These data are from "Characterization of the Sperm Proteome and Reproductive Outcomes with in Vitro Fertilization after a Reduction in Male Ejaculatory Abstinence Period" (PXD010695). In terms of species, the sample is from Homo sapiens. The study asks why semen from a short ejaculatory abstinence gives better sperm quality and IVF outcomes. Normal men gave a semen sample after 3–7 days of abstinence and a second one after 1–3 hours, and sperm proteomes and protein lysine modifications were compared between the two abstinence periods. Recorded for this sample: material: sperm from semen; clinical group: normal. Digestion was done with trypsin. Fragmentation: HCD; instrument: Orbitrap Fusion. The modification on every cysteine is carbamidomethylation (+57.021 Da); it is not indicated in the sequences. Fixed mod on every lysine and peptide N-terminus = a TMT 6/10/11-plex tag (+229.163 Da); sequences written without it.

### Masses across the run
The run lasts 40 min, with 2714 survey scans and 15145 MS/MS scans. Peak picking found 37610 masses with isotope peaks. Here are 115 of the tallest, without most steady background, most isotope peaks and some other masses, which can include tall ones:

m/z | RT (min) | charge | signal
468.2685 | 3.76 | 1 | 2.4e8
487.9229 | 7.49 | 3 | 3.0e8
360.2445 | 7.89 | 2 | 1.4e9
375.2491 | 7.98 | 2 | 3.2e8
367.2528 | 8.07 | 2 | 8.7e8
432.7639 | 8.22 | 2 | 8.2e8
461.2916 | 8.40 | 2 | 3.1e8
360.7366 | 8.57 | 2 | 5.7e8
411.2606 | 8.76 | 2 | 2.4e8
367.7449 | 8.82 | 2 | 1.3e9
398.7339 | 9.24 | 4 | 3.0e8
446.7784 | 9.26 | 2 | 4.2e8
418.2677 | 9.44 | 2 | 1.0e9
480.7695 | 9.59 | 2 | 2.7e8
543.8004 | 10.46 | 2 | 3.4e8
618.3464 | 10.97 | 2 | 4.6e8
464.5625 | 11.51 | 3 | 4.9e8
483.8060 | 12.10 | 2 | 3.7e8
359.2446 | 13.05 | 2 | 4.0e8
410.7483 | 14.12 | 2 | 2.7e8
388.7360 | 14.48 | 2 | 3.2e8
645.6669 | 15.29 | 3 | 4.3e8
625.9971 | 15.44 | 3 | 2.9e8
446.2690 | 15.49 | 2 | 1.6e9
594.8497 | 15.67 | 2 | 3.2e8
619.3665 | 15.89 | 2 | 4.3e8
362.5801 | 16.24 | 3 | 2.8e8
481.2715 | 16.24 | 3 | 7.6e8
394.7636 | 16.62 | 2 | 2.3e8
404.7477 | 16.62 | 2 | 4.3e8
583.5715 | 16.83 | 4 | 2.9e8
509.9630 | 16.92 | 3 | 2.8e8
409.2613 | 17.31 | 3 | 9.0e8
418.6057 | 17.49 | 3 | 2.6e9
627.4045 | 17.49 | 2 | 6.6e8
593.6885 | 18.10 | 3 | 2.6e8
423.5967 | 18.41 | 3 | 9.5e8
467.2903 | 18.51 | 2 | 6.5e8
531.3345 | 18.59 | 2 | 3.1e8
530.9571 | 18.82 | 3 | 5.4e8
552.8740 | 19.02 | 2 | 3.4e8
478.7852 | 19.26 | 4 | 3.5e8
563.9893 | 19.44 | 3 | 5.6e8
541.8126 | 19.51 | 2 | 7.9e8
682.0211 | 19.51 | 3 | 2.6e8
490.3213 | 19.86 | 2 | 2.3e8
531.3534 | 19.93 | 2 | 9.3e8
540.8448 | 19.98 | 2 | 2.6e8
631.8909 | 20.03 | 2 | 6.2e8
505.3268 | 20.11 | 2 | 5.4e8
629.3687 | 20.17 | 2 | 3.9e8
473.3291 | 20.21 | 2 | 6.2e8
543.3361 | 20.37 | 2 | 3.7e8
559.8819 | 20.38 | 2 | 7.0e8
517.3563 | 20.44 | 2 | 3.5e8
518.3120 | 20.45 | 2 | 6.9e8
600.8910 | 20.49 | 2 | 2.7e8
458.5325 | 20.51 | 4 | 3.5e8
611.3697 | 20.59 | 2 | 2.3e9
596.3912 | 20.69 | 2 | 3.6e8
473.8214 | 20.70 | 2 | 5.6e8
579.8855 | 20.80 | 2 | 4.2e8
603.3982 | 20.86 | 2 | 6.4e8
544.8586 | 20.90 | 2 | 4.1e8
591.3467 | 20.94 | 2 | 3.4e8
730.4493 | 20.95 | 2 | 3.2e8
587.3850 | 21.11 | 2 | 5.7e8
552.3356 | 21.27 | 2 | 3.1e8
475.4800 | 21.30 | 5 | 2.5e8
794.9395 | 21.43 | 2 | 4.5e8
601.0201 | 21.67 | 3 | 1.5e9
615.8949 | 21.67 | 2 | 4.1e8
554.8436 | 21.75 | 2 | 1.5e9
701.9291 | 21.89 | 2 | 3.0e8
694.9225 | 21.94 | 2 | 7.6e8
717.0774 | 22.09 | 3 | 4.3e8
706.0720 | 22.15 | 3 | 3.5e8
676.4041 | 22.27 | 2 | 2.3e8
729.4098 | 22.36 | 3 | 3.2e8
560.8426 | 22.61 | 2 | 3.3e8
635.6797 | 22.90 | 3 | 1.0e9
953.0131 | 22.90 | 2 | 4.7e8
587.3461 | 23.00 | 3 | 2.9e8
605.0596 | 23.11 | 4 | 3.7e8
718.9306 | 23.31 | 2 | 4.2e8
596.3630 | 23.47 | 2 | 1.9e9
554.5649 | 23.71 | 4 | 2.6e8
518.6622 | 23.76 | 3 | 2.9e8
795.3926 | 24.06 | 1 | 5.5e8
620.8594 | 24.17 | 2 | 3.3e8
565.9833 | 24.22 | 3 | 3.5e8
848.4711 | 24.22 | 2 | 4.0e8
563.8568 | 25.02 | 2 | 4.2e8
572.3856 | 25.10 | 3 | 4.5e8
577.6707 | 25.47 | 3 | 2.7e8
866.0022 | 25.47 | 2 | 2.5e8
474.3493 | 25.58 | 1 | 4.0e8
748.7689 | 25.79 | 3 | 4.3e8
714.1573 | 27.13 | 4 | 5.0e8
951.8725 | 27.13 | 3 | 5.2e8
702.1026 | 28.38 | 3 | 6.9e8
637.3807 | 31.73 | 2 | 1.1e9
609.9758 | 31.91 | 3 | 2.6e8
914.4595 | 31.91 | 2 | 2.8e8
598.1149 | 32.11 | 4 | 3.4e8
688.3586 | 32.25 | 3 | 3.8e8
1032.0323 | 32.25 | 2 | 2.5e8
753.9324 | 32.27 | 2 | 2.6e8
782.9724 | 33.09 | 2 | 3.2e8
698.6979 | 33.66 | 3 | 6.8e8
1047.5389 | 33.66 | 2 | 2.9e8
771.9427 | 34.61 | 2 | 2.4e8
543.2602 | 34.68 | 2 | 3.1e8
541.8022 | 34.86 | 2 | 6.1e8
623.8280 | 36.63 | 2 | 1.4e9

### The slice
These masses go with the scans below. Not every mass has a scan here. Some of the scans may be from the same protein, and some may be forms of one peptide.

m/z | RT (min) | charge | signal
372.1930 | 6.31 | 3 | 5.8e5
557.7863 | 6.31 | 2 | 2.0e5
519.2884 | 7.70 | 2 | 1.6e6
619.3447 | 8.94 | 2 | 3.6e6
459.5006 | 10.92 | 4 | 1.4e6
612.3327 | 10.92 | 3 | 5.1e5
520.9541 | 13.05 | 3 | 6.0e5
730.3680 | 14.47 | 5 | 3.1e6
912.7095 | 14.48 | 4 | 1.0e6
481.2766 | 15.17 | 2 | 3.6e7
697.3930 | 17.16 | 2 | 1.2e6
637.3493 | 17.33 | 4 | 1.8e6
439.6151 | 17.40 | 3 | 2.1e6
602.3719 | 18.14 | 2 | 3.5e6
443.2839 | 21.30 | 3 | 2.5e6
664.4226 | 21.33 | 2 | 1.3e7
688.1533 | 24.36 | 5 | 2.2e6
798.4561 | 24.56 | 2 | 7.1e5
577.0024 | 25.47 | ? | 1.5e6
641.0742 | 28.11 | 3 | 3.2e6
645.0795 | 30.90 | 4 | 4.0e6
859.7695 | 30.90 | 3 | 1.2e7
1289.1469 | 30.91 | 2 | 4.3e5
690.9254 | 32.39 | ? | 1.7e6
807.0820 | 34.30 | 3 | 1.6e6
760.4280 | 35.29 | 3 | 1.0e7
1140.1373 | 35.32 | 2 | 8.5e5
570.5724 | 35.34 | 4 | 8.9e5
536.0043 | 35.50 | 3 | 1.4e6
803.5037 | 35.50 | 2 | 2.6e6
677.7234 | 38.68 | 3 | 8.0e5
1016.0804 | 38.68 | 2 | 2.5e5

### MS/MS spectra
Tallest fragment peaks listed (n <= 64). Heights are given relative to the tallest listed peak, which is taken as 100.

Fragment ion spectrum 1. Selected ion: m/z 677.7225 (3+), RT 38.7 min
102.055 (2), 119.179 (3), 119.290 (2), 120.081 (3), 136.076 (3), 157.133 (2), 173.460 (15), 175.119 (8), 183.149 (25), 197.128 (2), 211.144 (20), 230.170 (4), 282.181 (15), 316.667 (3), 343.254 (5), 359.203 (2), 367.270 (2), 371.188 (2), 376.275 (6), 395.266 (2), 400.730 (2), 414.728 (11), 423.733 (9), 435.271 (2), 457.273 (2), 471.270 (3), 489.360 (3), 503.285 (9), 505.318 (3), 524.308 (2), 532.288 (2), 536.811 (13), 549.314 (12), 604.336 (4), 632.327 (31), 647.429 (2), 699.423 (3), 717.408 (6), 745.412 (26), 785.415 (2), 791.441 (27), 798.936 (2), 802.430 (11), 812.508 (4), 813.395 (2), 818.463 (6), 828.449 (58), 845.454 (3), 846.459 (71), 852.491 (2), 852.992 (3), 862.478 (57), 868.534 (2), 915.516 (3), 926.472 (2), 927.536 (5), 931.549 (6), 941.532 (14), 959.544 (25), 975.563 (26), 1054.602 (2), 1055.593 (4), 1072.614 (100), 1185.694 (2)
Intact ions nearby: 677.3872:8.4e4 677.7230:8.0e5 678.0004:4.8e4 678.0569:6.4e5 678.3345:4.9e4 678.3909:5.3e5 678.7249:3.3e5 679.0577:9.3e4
Ranked matches: {"LCELTIPLAIENFLR": 0.99}
Source protein: Glutathione S-transferase C-terminal domain-containing protein (GSTCD, Q8NEC7)
Identified fragments: 175.119 y1+, 435.271 y3+, 549.314 y4+, 791.441 y6+, 862.478 y7+, 975.563 y8+, 1072.614 y9+, 536.811 y9++, 1185.694 y10+, 343.254 b1+, 503.285 b2+, 632.327 b3+, 745.412 b4+, 846.459 b5+, 959.544 b6+, 532.288 y4-NH3+, 845.454 y7-NH3+, 1054.602 y9-H2O+, 1055.593 y9-NH3+, 828.449 b5-H2O+, 941.532 b6-H2O+, 604.336 a3+, 818.463 a5+, 931.549 a6+, 183.149 internal IP-CO, 211.144 internal IP, 282.181 internal PLA, 395.266 internal IPLA, 524.308 internal PLAIE, 102.055 E immonium, 120.081 F immonium, 230.170 tag ion

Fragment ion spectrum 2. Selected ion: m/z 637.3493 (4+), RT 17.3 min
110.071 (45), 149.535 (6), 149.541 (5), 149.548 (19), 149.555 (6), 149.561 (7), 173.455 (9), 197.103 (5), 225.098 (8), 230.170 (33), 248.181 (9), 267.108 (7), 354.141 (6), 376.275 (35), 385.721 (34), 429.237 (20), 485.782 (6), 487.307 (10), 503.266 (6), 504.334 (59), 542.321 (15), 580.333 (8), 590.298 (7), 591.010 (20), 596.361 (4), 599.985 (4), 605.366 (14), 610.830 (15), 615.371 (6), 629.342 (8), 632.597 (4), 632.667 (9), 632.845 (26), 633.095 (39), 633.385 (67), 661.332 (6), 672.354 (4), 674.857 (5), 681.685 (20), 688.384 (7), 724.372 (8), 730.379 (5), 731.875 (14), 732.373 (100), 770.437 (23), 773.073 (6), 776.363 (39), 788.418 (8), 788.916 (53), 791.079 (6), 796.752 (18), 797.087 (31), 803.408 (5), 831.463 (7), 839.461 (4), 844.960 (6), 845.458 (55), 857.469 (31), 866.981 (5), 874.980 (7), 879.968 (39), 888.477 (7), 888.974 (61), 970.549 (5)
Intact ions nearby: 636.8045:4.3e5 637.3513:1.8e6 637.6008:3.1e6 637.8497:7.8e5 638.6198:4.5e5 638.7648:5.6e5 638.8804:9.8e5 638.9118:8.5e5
Ranked matches: {"SGQ(+0.98)SADSKQDLLSHEQK": 0.95}
Source protein: Semenogelin-2 (SEMG2, Q02383)
Identified fragments: 376.275 y1+, 504.334 y2+, 770.437 y4+, 385.721 y4++, 857.469 y5+, 429.237 y5++, 970.549 y6+, 485.782 y6++, 542.321 y7++, 591.010 y11+++, 503.266 b3+, 590.298 b4+, 661.332 b5+, 776.363 b6+, 610.830 b8++, 674.857 b9++, 732.373 b10++, 788.916 b11++, 845.458 b12++, 888.974 b13++, 681.685 b15+++, 724.372 b16+++, 487.307 y2-NH3+, 615.371 y3-H2O+, 839.461 y5-H2O+, 879.968 b13-H2O++, 632.845 p-H2O++++, 633.095 p-NH3++++, 197.103 internal SH-CO, 225.098 internal SH, 267.108 internal HE, 354.141 internal SHE, 688.384 internal DSKQ, 110.071 H immonium, 230.170 tag ion

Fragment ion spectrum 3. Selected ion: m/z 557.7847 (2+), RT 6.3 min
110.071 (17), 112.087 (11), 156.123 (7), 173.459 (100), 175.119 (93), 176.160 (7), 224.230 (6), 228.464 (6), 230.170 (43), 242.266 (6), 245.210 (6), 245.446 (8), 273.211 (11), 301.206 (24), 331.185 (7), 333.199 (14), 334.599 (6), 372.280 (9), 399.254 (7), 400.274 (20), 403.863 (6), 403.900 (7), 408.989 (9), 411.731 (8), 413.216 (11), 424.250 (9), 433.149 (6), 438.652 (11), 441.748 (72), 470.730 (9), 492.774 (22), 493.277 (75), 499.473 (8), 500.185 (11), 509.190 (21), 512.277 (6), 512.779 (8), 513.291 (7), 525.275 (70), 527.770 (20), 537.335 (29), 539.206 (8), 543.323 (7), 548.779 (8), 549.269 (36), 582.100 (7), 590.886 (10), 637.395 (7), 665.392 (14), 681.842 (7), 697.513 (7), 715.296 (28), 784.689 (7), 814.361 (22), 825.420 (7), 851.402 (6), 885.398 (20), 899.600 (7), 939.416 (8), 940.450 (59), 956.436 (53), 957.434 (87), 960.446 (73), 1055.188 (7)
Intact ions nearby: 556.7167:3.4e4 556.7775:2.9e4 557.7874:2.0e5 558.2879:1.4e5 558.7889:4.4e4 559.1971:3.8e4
Ranked matches: {"AVHQCDR": 0.98}
Source protein: Cytosolic Fe-S cluster assembly factor NUBP2 (NUBP2, Q9Y5Y2)
Identified fragments: 175.119 y1+, 715.296 y5+, 814.361 y6+, 301.206 b1+, 400.274 b2+, 537.335 b3+, 665.392 b4+, 333.199 b4++, 825.420 b5+, 413.216 b5++, 940.450 b6+, 470.730 b6++, 433.149 y3-NH3+, 273.211 a1+, 372.280 a2+, 637.395 a4+, 548.779 p-H2O++, 549.269 p-NH3++, 110.071 H immonium, 112.087 R-NH3 immonium, 230.170 tag ion

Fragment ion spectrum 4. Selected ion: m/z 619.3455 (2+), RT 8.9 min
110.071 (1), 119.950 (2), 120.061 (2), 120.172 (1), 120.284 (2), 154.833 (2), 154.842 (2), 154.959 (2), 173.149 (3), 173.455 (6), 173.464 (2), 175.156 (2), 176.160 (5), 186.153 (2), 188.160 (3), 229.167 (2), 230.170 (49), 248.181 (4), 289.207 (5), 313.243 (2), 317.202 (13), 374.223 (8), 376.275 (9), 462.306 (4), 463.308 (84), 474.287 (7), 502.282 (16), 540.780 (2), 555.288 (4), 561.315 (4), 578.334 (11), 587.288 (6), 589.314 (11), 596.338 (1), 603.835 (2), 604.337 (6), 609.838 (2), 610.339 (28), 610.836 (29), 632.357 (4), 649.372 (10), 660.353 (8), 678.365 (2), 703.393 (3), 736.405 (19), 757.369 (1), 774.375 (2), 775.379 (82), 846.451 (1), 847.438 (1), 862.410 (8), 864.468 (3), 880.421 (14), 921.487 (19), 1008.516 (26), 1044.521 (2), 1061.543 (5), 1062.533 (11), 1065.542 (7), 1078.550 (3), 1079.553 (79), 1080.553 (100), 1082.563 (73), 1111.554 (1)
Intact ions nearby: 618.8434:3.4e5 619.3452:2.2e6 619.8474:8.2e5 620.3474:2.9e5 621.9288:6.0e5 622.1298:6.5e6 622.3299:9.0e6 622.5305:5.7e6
Ranked matches: {"SGQSADSK": 0.99}
Source protein: Semenogelin-2 (SEMG2, Q02383)
Identified fragments: 376.275 y1+, 463.308 y2+, 578.334 y3+, 649.372 y4+, 736.405 y5+, 864.468 y6+, 921.487 y7+, 317.202 b1+, 374.223 b2+, 502.282 b3+, 589.314 b4+, 660.353 b5+, 775.379 b6+, 862.410 b7+, 846.451 y6-H2O+, 847.438 y6-NH3+, 757.369 b6-H2O+, 289.207 a1+, 474.287 a3+, 561.315 a4+, 632.357 a5+, 610.339 p-H2O++, 610.836 p-NH3++, 230.170 tag ion

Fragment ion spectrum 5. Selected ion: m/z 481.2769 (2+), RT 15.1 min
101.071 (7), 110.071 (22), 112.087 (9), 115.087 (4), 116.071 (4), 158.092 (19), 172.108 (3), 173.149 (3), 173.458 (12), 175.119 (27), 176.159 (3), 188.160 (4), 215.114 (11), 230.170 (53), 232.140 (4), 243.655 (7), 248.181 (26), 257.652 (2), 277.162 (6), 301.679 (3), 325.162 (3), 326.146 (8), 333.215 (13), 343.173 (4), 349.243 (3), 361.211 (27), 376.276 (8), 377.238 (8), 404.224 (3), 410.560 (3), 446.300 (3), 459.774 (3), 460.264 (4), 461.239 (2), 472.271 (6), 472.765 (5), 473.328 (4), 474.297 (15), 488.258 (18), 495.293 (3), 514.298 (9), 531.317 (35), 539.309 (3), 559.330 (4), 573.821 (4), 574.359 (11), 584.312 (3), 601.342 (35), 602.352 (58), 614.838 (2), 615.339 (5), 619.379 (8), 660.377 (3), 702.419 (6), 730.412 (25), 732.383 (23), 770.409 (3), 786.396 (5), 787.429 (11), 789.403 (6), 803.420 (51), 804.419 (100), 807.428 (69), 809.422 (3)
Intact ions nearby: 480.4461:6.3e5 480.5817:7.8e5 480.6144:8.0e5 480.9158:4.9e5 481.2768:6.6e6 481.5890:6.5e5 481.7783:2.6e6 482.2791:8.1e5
Ranked matches: {"MLGAQGR": 0.99}
Source protein: Cytosolic Fe-S cluster assembly factor NUBP2 (NUBP2, Q9Y5Y2)
Identified fragments: 175.119 y1+, 232.140 y2+, 488.258 y5+, 601.342 y6+, 361.211 b1+, 474.297 b2+, 531.317 b3+, 602.352 b4+, 730.412 b5+, 787.429 b6+, 158.092 y1-NH3+, 215.114 y2-NH3+, 343.173 y3-NH3+, 584.312 y6-NH3+, 770.409 b6-NH3+, 333.215 a1+, 446.300 a2+, 574.359 a4+, 702.419 a5+, 472.271 p-H2O++, 472.765 p-NH3++, 101.071 Q immonium, 112.087 R-NH3 immonium, 230.170 tag ion

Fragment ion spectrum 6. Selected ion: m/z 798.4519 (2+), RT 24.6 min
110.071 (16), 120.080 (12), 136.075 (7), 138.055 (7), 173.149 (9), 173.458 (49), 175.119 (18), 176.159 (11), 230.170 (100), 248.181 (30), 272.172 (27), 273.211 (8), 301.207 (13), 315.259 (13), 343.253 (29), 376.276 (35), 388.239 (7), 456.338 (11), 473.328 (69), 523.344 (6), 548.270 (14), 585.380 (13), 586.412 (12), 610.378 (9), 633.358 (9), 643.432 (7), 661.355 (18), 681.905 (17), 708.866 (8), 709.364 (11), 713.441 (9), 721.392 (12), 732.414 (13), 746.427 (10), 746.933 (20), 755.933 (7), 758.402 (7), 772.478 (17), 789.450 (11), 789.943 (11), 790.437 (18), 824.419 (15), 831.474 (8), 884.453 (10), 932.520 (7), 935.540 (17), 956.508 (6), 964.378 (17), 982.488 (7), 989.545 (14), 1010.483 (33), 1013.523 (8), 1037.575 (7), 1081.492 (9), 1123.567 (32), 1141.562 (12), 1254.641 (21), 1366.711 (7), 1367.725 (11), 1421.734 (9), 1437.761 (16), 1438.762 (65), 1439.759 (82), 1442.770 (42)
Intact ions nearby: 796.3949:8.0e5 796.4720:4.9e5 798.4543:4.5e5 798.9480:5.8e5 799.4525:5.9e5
Ranked matches: {"ASCLYGQ(+0.98)LPK": 0.98}
Source protein: Glutathione S-transferase P (GSTP1, P09211)
Identified fragments: 376.276 y1+, 473.328 y2+, 586.412 y3+, 772.478 y5+, 935.540 y6+, 301.207 b1+, 388.239 b2+, 548.270 b3+, 661.355 b4+, 824.419 b5+, 1010.483 b7+, 1123.567 b8+, 273.211 a1+, 633.358 a4+, 982.488 a7+, 789.450 p-H2O++, 136.075 Y immonium, 230.170 tag ion

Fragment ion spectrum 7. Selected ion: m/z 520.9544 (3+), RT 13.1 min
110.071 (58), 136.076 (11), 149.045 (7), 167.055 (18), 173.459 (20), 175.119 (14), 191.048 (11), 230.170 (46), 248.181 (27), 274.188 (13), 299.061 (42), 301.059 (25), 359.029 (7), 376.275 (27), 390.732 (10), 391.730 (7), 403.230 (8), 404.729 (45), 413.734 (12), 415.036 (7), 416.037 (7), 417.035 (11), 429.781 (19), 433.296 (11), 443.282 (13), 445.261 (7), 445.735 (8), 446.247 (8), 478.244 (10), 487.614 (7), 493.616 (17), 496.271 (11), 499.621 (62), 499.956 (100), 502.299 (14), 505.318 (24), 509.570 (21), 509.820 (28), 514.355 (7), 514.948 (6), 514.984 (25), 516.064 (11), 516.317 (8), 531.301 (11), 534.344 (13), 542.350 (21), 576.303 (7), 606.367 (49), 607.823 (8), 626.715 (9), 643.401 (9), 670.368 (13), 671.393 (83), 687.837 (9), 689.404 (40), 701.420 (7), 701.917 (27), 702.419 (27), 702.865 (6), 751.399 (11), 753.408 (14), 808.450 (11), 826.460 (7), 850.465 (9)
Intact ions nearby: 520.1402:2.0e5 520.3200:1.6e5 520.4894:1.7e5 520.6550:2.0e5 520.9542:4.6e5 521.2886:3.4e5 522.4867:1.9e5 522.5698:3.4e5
Ranked matches: {"VNVEHM(+15.99)TEK": 0.99}
Source protein: ATP-dependent 6-phosphofructokinase, liver type (PFKL, P17858)
Identified fragments: 376.275 y1+, 505.318 y2+, 606.367 y3+, 753.408 y4+, 445.735 y5++, 443.282 b2+, 542.350 b3+, 671.393 b4+, 808.450 b5+, 404.729 b5++, 478.244 b6++, 689.404 y4-CH4SO+, 826.460 y5-CH4SO+, 413.734 y5-CH4SO++, 514.355 a3+, 643.401 a4+, 499.621 p-CH4SO+++, 514.948 p-H2O+++, 110.071 H immonium, 230.170 tag ion, 499.956 p-CH4SO+++ iso1

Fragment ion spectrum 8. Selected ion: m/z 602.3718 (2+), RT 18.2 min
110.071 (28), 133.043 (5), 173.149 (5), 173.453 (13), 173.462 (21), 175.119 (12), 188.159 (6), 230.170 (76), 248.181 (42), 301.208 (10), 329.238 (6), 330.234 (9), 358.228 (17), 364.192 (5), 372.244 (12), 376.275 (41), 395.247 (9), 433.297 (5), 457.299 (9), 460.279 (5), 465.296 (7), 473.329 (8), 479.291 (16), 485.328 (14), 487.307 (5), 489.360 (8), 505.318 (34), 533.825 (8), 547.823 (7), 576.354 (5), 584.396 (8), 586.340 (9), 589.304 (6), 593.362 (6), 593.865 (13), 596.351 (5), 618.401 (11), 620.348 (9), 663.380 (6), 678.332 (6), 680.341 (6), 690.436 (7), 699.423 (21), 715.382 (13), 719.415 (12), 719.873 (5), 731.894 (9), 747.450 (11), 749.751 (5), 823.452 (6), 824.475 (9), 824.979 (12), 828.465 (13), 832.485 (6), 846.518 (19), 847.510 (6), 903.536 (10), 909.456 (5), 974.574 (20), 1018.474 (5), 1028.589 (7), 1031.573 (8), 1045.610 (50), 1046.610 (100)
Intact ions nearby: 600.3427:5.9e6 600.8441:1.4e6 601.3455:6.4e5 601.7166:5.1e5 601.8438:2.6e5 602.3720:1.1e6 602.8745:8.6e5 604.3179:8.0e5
Ranked matches: {"AAVDLEK": 0.90}
Source protein: ATP-dependent 6-phosphofructokinase, liver type (PFKL, P17858)
Identified fragments: 376.275 y1+, 505.318 y2+, 618.401 y3+, 903.536 y6+, 301.208 b1+, 372.244 b2+, 586.340 b4+, 699.423 b5+, 828.465 b6+, 487.307 y2-H2O+, 593.362 p-H2O++, 230.170 tag ion

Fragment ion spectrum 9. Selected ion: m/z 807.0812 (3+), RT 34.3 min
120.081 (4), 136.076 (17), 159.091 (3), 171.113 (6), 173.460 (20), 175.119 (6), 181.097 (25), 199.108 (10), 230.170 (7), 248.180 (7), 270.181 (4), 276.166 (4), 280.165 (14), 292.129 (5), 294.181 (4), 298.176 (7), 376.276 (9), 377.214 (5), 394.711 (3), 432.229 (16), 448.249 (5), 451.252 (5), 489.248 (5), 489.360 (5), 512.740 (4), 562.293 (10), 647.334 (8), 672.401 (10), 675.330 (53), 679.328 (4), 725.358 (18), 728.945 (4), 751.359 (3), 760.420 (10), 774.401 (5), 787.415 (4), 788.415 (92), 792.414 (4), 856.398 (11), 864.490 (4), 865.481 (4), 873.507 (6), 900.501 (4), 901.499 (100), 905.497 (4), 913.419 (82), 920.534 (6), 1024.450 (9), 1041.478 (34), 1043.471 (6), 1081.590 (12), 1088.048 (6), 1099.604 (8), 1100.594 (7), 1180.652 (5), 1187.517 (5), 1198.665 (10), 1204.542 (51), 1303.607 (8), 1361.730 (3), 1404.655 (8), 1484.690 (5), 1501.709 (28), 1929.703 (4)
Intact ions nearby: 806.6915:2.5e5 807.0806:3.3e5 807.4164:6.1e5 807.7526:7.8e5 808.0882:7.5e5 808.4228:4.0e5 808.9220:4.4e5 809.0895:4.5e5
Ranked matches: no confident match

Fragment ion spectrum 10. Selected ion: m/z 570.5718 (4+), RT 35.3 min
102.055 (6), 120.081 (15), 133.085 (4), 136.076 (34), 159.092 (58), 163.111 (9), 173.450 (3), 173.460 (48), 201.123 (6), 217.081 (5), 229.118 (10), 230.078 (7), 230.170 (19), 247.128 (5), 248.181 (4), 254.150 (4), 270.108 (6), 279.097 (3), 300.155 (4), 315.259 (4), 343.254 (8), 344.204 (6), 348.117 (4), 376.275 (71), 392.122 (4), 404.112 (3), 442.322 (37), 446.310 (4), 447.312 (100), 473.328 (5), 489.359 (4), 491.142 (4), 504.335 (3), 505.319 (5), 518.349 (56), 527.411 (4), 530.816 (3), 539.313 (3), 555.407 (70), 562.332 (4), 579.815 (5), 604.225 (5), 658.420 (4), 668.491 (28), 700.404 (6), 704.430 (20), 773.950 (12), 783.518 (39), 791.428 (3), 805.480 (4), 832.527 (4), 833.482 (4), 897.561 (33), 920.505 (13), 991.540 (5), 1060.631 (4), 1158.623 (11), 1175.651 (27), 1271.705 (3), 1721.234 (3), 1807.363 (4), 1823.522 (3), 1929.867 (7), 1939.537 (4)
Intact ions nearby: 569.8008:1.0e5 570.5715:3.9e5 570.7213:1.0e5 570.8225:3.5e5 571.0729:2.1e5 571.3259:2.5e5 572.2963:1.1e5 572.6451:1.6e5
Ranked matches: {"LVILDNYDLASEWAAK": 0.99}
Source protein: Glucosamine-6-phosphate deaminase 2 (GNPDA2, Q8TDQ7)
Identified fragments: 376.275 y1+, 447.312 y2+, 518.349 y3+, 704.430 y4+, 920.505 y6+, 991.540 y7+, 343.254 b1+, 442.322 b2+, 555.407 b3+, 668.491 b4+, 783.518 b5+, 897.561 b6+, 1060.631 b7+, 1175.651 b8+, 344.204 y4-NH3++, 1158.623 b8-NH3+, 1271.705 b9-NH3+, 315.259 a1+, 527.411 a3+, 201.123 internal LD-CO, 217.081 internal SE, 229.118 internal LD, 230.078 internal DN, 279.097 internal YD, 300.155 internal DLA, 102.055 E immonium, 136.076 Y immonium, 159.092 W immonium, 230.170 tag ion

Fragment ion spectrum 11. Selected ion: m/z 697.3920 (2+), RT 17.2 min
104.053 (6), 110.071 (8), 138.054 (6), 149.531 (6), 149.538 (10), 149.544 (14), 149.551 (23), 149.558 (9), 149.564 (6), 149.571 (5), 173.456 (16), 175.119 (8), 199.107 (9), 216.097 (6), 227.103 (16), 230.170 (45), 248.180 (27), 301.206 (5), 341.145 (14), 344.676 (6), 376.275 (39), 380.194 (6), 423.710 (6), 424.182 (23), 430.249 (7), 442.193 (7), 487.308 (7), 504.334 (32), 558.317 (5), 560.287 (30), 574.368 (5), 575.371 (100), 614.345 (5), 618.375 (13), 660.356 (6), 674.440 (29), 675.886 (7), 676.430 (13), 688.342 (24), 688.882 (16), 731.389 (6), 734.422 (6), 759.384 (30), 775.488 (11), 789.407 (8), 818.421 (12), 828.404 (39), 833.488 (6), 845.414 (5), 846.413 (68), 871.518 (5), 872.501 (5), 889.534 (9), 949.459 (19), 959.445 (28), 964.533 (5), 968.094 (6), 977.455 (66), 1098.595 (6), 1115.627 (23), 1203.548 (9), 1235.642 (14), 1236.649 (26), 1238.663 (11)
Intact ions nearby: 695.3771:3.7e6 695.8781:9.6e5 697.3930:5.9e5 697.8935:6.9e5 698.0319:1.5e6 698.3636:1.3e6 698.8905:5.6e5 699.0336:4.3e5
Ranked matches: {"AEMVETQK": 0.90}
Source protein: Unconventional myosin-Vc (MYO5C, Q9NQX4)
Identified fragments: 376.275 y1+, 504.334 y2+, 734.422 y4+, 833.488 y5+, 964.533 y6+, 301.206 b1+, 430.249 b2+, 660.356 b4+, 789.407 b5+, 487.308 y2-NH3+, 688.882 p-NH3++, 104.053 M immonium, 230.170 tag ion
Likely co-fragmented peptide: NTDQASMPENTVAQK, 3+, precursor 698.03. Ions: 560.287 b3+, 575.371 y3+, 674.440 y4+, 688.342 b4+, 759.384 b5+, 775.488 y5+, 846.413 b6+, 889.534 y6+, 977.455 b7+, 1115.627 y8+, 1203.548 b9+

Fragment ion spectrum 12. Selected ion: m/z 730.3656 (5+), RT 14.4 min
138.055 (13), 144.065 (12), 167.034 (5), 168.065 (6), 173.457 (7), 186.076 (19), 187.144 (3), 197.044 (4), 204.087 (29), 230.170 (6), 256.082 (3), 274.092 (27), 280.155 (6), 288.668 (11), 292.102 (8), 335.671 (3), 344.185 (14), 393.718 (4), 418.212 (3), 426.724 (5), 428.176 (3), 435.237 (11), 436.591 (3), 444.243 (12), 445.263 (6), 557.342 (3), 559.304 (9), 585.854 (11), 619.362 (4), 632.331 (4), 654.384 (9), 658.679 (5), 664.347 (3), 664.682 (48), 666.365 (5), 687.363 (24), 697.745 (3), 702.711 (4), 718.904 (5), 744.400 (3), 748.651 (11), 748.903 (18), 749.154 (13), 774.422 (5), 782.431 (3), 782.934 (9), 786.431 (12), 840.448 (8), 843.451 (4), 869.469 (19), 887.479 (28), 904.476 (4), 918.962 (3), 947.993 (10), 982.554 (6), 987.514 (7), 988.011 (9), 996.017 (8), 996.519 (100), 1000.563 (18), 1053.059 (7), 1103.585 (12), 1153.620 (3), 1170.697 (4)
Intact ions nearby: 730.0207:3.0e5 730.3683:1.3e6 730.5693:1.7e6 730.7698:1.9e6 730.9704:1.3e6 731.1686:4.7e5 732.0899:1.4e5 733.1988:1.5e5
Ranked matches: {"SQNQVTIPSQDQEHGHKENK, carrying O-linked sugar of composition HexNAc1Hex1NeuAc1 (+656.228 Da) at an undetermined site": 0.90}
Source protein: Semenogelin-2 (SEMG2, Q02383)
Identified fragments: 619.362 y3+, 557.342 y5++, 1170.697 y6+, 585.854 y6++, 654.384 y7++, 436.591 y7+++, 718.904 y8++, 782.934 y9++, 840.448 y10++, 904.476 y11++, 947.993 y12++, 632.331 y12+++, 996.519 y13++, 664.682 y13+++, 1053.059 y14++, 1103.585 y15++, 445.263 b2+, 559.304 b3+, 687.363 b4+, 786.431 b5+, 887.479 b6+, 1000.563 b7+, 774.422 y9-NH3++, 987.514 y13-H2O++, 988.011 y13-NH3++, 869.469 b6-H2O+, 982.554 b7-H2O+, 138.055 ox HexNAc fragment, 144.065 ox HexNAc fragment, 168.065 ox HexNAc-2H2O, 186.076 ox HexNAc-H2O, 204.087 ox HexNAc, 274.092 ox NeuAc-H2O, 292.102 ox NeuAc, 748.651 Y0++++, 428.176 internal PSQD, 230.170 tag ion, 748.903 Y0++++ iso1, 749.154 Y0++++ iso2

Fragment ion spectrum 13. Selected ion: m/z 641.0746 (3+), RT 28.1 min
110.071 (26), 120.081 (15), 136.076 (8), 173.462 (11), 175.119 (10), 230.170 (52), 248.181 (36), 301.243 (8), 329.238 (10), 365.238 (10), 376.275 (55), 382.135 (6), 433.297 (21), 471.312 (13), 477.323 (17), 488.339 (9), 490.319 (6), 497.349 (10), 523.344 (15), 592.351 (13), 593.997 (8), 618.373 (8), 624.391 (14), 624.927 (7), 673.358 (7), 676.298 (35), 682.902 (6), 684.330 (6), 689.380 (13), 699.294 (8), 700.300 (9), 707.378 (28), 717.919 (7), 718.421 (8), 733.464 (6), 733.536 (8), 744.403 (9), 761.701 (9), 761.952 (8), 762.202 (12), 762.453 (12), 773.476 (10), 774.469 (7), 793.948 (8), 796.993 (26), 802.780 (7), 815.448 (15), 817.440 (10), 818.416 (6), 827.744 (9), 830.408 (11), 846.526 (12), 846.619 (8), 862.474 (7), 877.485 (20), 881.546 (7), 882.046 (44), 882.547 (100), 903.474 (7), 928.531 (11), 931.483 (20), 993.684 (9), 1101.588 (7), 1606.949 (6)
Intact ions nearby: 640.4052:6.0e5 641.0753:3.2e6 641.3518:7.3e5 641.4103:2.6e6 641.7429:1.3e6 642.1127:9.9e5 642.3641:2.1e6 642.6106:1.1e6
Ranked matches: {"VGASEAALFLKK": 0.99}
Source protein: Epidermal growth factor receptor substrate 15-like 1 (EPS15L1, Q9UBC2)
Identified fragments: 376.275 y1+, 733.536 y2+, 846.619 y3+, 993.684 y4+, 497.349 y4++, 624.927 y7++, 796.993 y11++, 329.238 b1+, 744.403 b6+, 815.448 b7+, 928.531 b8+, 773.476 b11++, 301.243 a1+, 120.081 F immonium, 230.170 tag ion

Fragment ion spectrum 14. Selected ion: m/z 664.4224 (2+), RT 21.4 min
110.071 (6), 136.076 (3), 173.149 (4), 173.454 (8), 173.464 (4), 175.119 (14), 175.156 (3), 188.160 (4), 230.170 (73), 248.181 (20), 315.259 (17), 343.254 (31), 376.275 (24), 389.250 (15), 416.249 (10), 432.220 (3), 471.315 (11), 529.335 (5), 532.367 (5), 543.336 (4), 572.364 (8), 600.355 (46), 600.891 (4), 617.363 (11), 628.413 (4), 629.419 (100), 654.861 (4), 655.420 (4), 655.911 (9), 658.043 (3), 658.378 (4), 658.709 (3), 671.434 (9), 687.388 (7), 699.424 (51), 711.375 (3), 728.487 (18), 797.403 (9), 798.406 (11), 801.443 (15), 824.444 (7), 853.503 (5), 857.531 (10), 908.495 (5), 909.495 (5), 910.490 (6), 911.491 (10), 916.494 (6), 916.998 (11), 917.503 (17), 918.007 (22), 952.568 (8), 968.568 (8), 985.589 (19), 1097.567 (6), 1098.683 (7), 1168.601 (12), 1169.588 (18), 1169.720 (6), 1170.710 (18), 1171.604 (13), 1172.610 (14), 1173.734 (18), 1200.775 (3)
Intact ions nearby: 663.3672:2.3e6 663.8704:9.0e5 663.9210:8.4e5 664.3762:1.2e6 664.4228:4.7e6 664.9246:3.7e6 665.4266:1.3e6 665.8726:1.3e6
Ranked matches: {"IQEVPGVK": 0.99}
Source protein: Glutathione S-transferase C-terminal domain-containing protein (GSTCD, Q8NEC7)
Identified fragments: 376.275 y1+, 532.367 y3+, 629.419 y4+, 728.487 y5+, 857.531 y6+, 985.589 y7+, 343.254 b1+, 471.315 b2+, 600.355 b3+, 699.424 b4+, 853.503 b6+, 952.568 b7+, 968.568 y7-NH3+, 315.259 a1+, 572.364 a3+, 671.434 a4+, 655.420 p-H2O++, 655.911 p-NH3++, 230.170 tag ion

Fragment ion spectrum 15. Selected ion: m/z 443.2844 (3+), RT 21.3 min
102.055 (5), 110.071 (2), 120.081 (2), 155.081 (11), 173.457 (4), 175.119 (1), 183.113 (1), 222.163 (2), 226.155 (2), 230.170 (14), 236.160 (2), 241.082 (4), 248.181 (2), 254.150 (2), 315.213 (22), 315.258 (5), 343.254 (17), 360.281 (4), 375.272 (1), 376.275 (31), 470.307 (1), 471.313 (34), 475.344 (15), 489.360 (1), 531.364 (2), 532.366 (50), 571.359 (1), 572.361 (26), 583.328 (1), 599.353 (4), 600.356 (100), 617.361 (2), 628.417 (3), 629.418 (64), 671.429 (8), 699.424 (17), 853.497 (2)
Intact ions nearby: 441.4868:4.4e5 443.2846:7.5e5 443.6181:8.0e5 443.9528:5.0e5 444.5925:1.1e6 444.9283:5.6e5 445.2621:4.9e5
Same neutral mass as scan 14, in a different charge state and at about the same time. The peaks in common include that scan's b1+, b2+, b3+, b4+, b6+, y1+, y3+ and y4+.
Ranked matches: {"IQEVPGVK": 0.99}
Source protein: Glutathione S-transferase C-terminal domain-containing protein (GSTCD, Q8NEC7)
Identified fragments: 376.275 y1+, 475.344 y2+, 532.366 y3+, 629.418 y4+, 315.213 y4++, 343.254 b1+, 471.313 b2+, 600.356 b3+, 699.424 b4+, 853.497 b6+, 583.328 b3-NH3+, 315.258 a1+, 572.361 a3+, 671.429 a4+, 155.081 internal PG, 254.150 internal VPG, 102.055 E immonium, 230.170 tag ion

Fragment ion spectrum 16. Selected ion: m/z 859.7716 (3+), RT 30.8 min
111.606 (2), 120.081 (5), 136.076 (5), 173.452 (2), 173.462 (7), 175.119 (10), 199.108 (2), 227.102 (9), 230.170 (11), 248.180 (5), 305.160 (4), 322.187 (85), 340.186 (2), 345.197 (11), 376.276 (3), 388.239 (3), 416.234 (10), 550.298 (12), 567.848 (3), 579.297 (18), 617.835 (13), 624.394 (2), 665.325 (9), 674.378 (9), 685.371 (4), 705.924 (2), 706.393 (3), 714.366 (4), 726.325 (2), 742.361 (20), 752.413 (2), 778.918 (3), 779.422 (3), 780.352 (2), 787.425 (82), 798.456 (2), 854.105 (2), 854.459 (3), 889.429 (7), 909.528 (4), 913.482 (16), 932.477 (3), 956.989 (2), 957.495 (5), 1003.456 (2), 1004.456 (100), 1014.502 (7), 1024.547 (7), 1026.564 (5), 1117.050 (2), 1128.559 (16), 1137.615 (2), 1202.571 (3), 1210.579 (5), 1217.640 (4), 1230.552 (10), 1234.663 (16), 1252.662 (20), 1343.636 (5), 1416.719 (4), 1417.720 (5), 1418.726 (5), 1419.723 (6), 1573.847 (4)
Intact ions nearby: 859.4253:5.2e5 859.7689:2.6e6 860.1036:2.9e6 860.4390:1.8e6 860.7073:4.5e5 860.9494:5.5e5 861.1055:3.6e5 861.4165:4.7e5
Ranked matches: {"DAYYFDPEIPKDDLDFR": 0.99}
Source protein: Cilia- and flagella-associated protein 276 (CFAP276, Q5T5A4)
Identified fragments: 175.119 y1+, 322.187 y2+, 550.298 y4+, 665.325 y5+, 780.352 y6+, 1137.615 y7+, 1234.663 y8+, 617.835 y8++, 674.378 y9++, 1573.847 y11+, 787.425 y11++, 1117.050 y16++, 345.197 b1+, 416.234 b2+, 579.297 b3+, 742.361 b4+, 889.429 b5+, 1004.456 b6+, 1230.552 b8+, 1343.636 b9+, 956.989 b12++, 1014.502 b13++, 1128.559 b15++, 305.160 y2-NH3+, 1217.640 y8-NH3+, 778.918 y11-NH3++, 388.239 a2+, 714.366 a4+, 199.108 internal PE-CO, 227.102 internal PE, 340.186 internal PEI, 685.371 internal PKDD, 798.456 internal PKDDL, 909.528 internal PEIPKD, 913.482 internal PKDDLD, 120.081 F immonium, 136.076 Y immonium, 230.170 tag ion, 779.422 y11-NH3++ iso1, 957.495 b12++ iso1

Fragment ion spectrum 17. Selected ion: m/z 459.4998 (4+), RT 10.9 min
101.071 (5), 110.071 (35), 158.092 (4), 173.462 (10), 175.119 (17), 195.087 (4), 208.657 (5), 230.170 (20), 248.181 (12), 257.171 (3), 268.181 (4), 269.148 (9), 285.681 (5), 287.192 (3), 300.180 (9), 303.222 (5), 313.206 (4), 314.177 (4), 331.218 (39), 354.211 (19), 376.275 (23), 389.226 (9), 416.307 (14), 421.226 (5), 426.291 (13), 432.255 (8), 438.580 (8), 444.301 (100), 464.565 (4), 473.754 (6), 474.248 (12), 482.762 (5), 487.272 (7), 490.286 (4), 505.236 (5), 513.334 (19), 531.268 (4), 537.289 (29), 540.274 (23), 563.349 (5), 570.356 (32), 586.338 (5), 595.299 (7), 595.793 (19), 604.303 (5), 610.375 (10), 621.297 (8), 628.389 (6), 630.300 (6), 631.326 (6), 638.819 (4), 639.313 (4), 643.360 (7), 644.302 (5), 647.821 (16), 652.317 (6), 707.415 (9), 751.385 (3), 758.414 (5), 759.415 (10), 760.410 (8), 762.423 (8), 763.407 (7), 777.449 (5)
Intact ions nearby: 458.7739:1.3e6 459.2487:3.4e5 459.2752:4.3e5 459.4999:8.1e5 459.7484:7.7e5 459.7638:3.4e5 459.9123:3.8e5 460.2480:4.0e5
Ranked matches: {"TIPSQDQEHGHK": 0.99}
Source protein: Semenogelin-2 (SEMG2, Q02383)
Identified fragments: 376.275 y1+, 513.334 y2+, 257.171 y2++, 570.356 y3+, 285.681 y3++, 707.415 y4+, 354.211 y4++, 482.762 y6++, 540.274 y7++, 604.303 y8++, 647.821 y9++, 464.565 y10+++, 331.218 b1+, 444.301 b2+, 628.389 b4+, 473.754 y6-H2O++, 474.248 y6-NH3++, 531.268 y7-H2O++, 595.299 y8-H2O++, 595.793 y8-NH3++, 638.819 y9-H2O++, 639.313 y9-NH3++, 426.291 b2-H2O+, 610.375 b4-H2O+, 303.222 a1+, 416.307 a2+, 195.087 internal HG, 101.071 Q immonium, 110.071 H immonium, 230.170 tag ion

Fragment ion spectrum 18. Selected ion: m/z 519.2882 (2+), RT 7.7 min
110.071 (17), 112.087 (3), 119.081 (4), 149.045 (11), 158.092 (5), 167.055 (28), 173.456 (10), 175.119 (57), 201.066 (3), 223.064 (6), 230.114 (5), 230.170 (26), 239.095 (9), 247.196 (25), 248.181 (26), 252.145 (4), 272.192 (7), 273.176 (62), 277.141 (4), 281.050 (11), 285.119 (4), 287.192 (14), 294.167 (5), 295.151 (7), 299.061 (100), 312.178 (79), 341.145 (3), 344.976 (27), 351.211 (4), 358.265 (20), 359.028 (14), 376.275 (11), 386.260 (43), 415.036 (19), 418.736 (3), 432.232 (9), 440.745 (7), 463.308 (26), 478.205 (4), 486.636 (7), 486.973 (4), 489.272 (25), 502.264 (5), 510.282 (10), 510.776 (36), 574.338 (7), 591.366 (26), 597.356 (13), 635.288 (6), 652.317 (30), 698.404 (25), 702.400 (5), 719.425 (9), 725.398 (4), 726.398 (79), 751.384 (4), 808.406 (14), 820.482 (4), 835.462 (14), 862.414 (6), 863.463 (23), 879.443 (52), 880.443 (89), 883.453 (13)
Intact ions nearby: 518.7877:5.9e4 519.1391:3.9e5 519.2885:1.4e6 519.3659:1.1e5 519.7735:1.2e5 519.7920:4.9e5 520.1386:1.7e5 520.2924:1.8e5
Ranked matches: {"GVPNEHR": 0.95}
Source protein: Specifically androgen-regulated gene protein (SARG, Q9BW04)
Identified fragments: 175.119 y1+, 312.178 y2+, 652.317 y5+, 751.384 y6+, 287.192 b1+, 386.260 b2+, 597.356 b4+, 726.398 b5+, 863.463 b6+, 432.232 b6++, 158.092 y1-NH3+, 294.167 y2-H2O+, 295.151 y2-NH3+, 635.288 y5-NH3+, 358.265 a2+, 698.404 a5+, 835.462 a6+, 510.282 p-H2O++, 510.776 p-NH3++, 341.145 internal PNE, 478.205 internal PNEH, 110.071 H immonium, 112.087 R-NH3 immonium, 230.170 tag ion

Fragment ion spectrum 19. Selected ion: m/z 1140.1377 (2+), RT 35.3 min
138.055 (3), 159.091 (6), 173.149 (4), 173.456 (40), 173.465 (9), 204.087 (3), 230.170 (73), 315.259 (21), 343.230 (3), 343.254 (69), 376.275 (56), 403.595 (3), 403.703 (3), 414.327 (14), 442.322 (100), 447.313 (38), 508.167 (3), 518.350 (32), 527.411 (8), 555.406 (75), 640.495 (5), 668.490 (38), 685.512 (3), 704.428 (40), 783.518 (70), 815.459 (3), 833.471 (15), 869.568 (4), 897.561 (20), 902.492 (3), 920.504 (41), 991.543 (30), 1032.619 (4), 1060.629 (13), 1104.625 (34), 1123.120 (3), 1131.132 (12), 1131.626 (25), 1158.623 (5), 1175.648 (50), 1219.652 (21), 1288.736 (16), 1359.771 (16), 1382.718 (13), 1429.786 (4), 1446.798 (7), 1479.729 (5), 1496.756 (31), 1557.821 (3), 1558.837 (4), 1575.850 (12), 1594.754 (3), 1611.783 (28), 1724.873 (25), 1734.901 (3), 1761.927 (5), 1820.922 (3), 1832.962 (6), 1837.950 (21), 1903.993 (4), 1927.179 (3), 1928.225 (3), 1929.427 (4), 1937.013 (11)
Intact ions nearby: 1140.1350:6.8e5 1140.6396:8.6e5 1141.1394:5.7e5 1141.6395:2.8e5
The same neutral mass as scan 10, in a different charge state and at about the same time. Shared peaks include that scan's b7+, b8+, y1+, y2+, y3+, y4+, y6+ and y7+.
Ranked matches: {"LVILDNYDLASEWAAK": 0.99}
Source protein: Glucosamine-6-phosphate deaminase 2 (GNPDA2, Q8TDQ7)
Identified fragments: 376.275 y1+, 447.313 y2+, 518.350 y3+, 704.428 y4+, 833.471 y5+, 920.504 y6+, 991.543 y7+, 1104.625 y8+, 1219.652 y9+, 1382.718 y10+, 1496.756 y11+, 1611.783 y12+, 1724.873 y13+, 1837.950 y14+, 1937.013 y15+, 343.254 b1+, 442.322 b2+, 555.406 b3+, 668.490 b4+, 783.518 b5+, 897.561 b6+, 1060.629 b7+, 1175.648 b8+, 1288.736 b9+, 1359.771 b10+, 1446.798 b11+, 1575.850 b12+, 1761.927 b13+, 1832.962 b14+, 1903.993 b15+, 815.459 y5-H2O+, 902.492 y6-H2O+, 1479.729 y11-NH3+, 1594.754 y12-NH3+, 1820.922 y14-NH3+, 1158.623 b8-NH3+, 1429.786 b11-NH3+, 1557.821 b12-H2O+, 315.259 a1+, 414.327 a2+, 527.411 a3+, 640.495 a4+, 869.568 a6+, 1131.132 p-H2O++, 1131.626 p-NH3++, 508.167 internal DNYD, 159.091 W immonium, 230.170 tag ion, 1558.837 b12-H2O+ iso1

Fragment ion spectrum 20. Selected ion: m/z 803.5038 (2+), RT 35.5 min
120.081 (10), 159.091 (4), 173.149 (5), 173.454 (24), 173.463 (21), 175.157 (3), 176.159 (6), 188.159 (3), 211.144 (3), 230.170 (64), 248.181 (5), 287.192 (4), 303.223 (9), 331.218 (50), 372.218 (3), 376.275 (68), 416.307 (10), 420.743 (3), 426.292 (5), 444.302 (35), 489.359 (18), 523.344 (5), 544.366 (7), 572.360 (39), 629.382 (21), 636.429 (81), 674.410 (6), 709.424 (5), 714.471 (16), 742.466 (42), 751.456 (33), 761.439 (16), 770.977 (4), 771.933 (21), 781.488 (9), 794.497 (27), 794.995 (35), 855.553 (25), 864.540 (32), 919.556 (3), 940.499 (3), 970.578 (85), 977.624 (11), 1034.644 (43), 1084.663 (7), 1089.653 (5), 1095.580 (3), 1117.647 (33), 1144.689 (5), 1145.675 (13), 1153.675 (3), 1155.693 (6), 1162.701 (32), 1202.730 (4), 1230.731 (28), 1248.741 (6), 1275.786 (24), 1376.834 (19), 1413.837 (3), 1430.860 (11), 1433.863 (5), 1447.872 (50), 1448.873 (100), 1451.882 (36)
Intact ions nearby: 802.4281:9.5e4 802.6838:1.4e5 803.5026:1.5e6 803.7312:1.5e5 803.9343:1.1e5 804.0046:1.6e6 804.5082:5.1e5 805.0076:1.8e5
Ranked matches: {"TIQGLIDFIK": 0.99}
Source protein: Ubiquitin-like protein ATG12 (ATG12, O94817)
Identified fragments: 376.275 y1+, 489.359 y2+, 636.429 y3+, 751.456 y4+, 864.540 y5+, 977.624 y6+, 1034.644 y7+, 1162.701 y8+, 1275.786 y9+, 331.218 b1+, 444.302 b2+, 572.360 b3+, 629.382 b4+, 742.466 b5+, 855.553 b6+, 970.578 b7+, 1117.647 b8+, 1230.731 b9+, 1144.689 y8-H2O+, 1145.675 y8-NH3+, 426.292 b2-H2O+, 303.223 a1+, 416.307 a2+, 544.366 a3+, 714.471 a5+, 1089.653 a8+, 1202.730 a9+, 794.497 p-H2O++, 794.995 p-NH3++, 120.081 F immonium, 230.170 tag ion

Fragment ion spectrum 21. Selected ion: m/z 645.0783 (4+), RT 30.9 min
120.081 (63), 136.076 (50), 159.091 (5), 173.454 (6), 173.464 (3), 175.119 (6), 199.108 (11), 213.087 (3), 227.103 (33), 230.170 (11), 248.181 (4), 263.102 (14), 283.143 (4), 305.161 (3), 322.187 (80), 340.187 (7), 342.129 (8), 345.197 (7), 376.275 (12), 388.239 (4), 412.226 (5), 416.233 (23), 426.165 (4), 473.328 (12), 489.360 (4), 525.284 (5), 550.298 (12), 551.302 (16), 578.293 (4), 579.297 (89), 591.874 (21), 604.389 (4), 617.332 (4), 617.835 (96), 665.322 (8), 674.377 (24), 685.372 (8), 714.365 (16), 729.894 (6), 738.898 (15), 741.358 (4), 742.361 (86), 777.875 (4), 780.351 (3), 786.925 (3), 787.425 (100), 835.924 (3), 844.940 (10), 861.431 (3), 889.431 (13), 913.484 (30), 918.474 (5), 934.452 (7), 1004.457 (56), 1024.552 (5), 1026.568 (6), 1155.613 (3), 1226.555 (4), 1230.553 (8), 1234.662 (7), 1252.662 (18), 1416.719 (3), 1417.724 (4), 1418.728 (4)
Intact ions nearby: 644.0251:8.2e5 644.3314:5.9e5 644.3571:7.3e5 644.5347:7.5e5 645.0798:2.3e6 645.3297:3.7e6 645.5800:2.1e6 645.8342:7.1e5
The same neutral mass as scan 16, at another charge and at about the same time. Shared peaks include that scan's y2+, y4+, y5+, y6+, y8+, y8++, y9++ and y11++.
Ranked matches: {"DAYYFDPEIPKDDLDFR": 0.99}
Source protein: Cilia- and flagella-associated protein 276 (CFAP276, Q5T5A4)
Identified fragments: 175.119 y1+, 322.187 y2+, 550.298 y4+, 665.322 y5+, 780.351 y6+, 1234.662 y8+, 617.835 y8++, 412.226 y8+++, 674.377 y9++, 738.898 y10++, 787.425 y11++, 525.284 y11+++, 844.940 y12++, 918.474 y13++, 345.197 b1+, 416.233 b2+, 579.297 b3+, 742.361 b4+, 889.431 b5+, 1004.457 b6+, 1230.553 b8+, 305.161 y2-NH3+, 729.894 y10-H2O++, 388.239 a2+, 551.302 a3+, 714.365 a4+, 861.431 a5+, 199.108 internal PE-CO, 213.087 internal DP, 227.103 internal PE, 263.102 internal FD, 340.187 internal PEI, 342.129 internal DPE, 426.165 internal YFD, 685.372 internal PKDD, 913.484 internal PKDDLD, 120.081 F immonium, 136.076 Y immonium, 230.170 tag ion

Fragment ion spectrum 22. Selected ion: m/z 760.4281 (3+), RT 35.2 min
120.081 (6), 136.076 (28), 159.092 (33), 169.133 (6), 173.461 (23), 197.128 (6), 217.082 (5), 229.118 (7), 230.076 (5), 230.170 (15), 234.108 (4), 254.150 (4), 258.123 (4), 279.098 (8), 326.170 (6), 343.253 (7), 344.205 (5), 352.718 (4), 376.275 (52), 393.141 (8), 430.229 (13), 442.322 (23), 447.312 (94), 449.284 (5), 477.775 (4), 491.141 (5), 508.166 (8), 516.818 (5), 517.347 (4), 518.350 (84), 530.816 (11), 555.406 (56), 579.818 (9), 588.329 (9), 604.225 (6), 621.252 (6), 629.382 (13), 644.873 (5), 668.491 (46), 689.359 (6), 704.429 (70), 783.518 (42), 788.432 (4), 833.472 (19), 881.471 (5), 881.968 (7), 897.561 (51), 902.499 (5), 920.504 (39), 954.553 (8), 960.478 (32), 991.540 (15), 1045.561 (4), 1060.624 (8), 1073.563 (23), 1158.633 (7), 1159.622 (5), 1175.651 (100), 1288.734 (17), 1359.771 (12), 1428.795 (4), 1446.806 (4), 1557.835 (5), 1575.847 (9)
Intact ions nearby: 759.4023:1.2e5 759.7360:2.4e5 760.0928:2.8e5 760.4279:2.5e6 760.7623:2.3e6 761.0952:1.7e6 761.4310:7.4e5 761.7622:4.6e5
Same neutral mass as scan 19, in a different charge state and at about the same time. Shared peaks include scan 19's b12+, y1+, y2+, y3+, y4+, y5+, y6+ and y7+.
Ranked matches: {"LVILDNYDLASEWAAK": 0.99}
Source protein: Glucosamine-6-phosphate deaminase 2 (GNPDA2, Q8TDQ7)
Identified fragments: 376.275 y1+, 447.312 y2+, 518.350 y3+, 704.429 y4+, 352.718 y4++, 833.472 y5+, 920.504 y6+, 991.540 y7+, 343.253 b1+, 442.322 b2+, 555.406 b3+, 668.491 b4+, 783.518 b5+, 897.561 b6+, 1060.624 b7+, 1175.651 b8+, 1288.734 b9+, 1359.771 b10+, 1446.806 b11+, 1575.847 b12+, 344.205 y4-NH3++, 902.499 y6-H2O+, 1158.633 b8-NH3+, 1428.795 b11-H2O+, 1557.835 b12-H2O+, 217.082 internal SE, 229.118 internal LD, 230.076 internal DN, 258.123 internal WA, 279.098 internal YD, 393.141 internal DNY, 508.166 internal DNYD, 136.076 Y immonium, 159.092 W immonium, 230.170 tag ion

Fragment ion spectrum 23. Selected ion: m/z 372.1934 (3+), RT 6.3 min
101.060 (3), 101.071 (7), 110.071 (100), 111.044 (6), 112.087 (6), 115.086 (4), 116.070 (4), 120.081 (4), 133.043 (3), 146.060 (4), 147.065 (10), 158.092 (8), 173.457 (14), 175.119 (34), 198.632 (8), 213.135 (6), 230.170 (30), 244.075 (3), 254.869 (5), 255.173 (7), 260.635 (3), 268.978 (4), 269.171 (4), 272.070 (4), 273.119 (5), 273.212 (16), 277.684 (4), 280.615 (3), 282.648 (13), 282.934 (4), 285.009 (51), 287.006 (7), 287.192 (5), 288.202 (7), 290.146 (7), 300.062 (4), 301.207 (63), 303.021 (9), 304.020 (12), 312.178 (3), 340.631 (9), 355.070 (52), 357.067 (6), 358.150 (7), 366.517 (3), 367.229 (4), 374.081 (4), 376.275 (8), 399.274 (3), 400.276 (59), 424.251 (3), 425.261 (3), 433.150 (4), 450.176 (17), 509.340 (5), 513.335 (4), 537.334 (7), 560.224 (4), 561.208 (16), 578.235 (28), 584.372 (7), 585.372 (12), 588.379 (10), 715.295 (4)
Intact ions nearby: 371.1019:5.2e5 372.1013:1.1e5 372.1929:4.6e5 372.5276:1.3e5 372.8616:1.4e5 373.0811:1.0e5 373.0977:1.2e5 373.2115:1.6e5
Same neutral mass as scan 3, at another charge and at about the same time. Recurring here: that scan's b1+, b2+, b3+, y1+ and y5+.
Ranked matches: {"AVHQCDR": 0.99}
Source protein: Cytosolic Fe-S cluster assembly factor NUBP2 (NUBP2, Q9Y5Y2)
Identified fragments: 175.119 y1+, 290.146 y2+, 450.176 y3+, 578.235 y4+, 715.295 y5+, 358.150 y5++, 301.207 b1+, 400.276 b2+, 537.334 b3+, 269.171 b3++, 158.092 y1-NH3+, 273.119 y2-NH3+, 433.150 y3-NH3+, 560.224 y4-H2O+, 561.208 y4-NH3+, 280.615 y4-H2O++, 273.212 a1+, 509.340 a3+, 366.517 p-NH3+++, 101.071 Q immonium, 110.071 H immonium, 112.087 R-NH3 immonium, 133.043 C(cam) immonium, 230.170 tag ion

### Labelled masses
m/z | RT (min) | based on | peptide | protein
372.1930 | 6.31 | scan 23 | AVHQCDR | NUBP2
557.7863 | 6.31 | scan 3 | AVHQCDR | NUBP2
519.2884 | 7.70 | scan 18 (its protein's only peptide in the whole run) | GVPNEHR | SARG (rests on one peptide)
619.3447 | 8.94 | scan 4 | SGQSADSK | SEMG2
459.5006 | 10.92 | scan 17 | TIPSQDQEHGHK | SEMG2
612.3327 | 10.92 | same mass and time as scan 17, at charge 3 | TIPSQDQEHGHK | SEMG2
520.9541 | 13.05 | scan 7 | VNVEHM(+15.99)TEK | PFKL
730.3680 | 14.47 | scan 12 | SQNQVTIPSQDQEHGHKENK with O-linked sugar of composition HexNAc1Hex1NeuAc1 (+656.228 Da); the site is not settled | SEMG2
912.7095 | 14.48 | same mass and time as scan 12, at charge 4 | SQNQVTIPSQDQEHGHKENK and O-linked sugar of composition HexNAc1Hex1NeuAc1 (+656.228 Da), position not fixed by the fragments | SEMG2
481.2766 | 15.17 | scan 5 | MLGAQGR | NUBP2
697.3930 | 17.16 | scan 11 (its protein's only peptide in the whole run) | AEMVETQK | MYO5C (rests on one peptide)
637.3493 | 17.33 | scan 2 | SGQ(+0.98)SADSKQDLLSHEQK | SEMG2
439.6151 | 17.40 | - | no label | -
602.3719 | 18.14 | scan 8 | AAVDLEK | PFKL
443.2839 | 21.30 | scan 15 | IQEVPGVK | GSTCD
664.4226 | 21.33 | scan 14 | IQEVPGVK | GSTCD
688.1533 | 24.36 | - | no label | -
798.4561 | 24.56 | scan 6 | ASCLYGQ(+0.98)LPK | GSTP1
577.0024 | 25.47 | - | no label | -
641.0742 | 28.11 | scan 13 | VGASEAALFLKK | EPS15L1
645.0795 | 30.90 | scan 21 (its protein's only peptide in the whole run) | DAYYFDPEIPKDDLDFR | CFAP276 (rests on one peptide)
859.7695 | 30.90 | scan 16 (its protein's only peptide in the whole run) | DAYYFDPEIPKDDLDFR | CFAP276 (rests on one peptide)
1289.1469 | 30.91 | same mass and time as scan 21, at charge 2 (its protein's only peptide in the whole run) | DAYYFDPEIPKDDLDFR | CFAP276 (rests on one peptide)
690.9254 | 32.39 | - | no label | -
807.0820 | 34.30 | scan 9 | no label | -
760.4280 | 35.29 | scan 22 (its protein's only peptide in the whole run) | LVILDNYDLASEWAAK | GNPDA2 (rests on one peptide)
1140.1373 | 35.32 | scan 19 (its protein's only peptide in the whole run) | LVILDNYDLASEWAAK | GNPDA2 (rests on one peptide)
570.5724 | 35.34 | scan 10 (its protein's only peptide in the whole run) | LVILDNYDLASEWAAK | GNPDA2 (rests on one peptide)
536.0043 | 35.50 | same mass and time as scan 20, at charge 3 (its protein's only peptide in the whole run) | TIQGLIDFIK | ATG12 (rests on one peptide)
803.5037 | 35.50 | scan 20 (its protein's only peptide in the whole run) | TIQGLIDFIK | ATG12 (rests on one peptide)
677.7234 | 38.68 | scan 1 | LCELTIPLAIENFLR | GSTCD
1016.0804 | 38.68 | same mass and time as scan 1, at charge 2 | LCELTIPLAIENFLR | GSTCD

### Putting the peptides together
- Scans 1, 14 and 15: 2 peptides of Glutathione S-transferase C-terminal domain-containing protein (GSTCD, Q8NEC7). These scans cover residues 149-163 and 322-329 of its 633 residues.
- Scans 2, 4, 12 and 17: 4 peptides of Semenogelin-2 (SEMG2, Q02383). These scans cover residues 446-465 and 527-543 of its 582 residues.
- Scans 3, 5 and 23: 2 peptides of Cytosolic Fe-S cluster assembly factor NUBP2 (NUBP2, Q9Y5Y2). These scans cover residues 61-74 of its 271 residues.
- Scans 7 and 8: 2 peptides of ATP-dependent 6-phosphofructokinase, liver type (PFKL, P17858). These scans cover residues 2-8 and 606-614 of its 780 residues.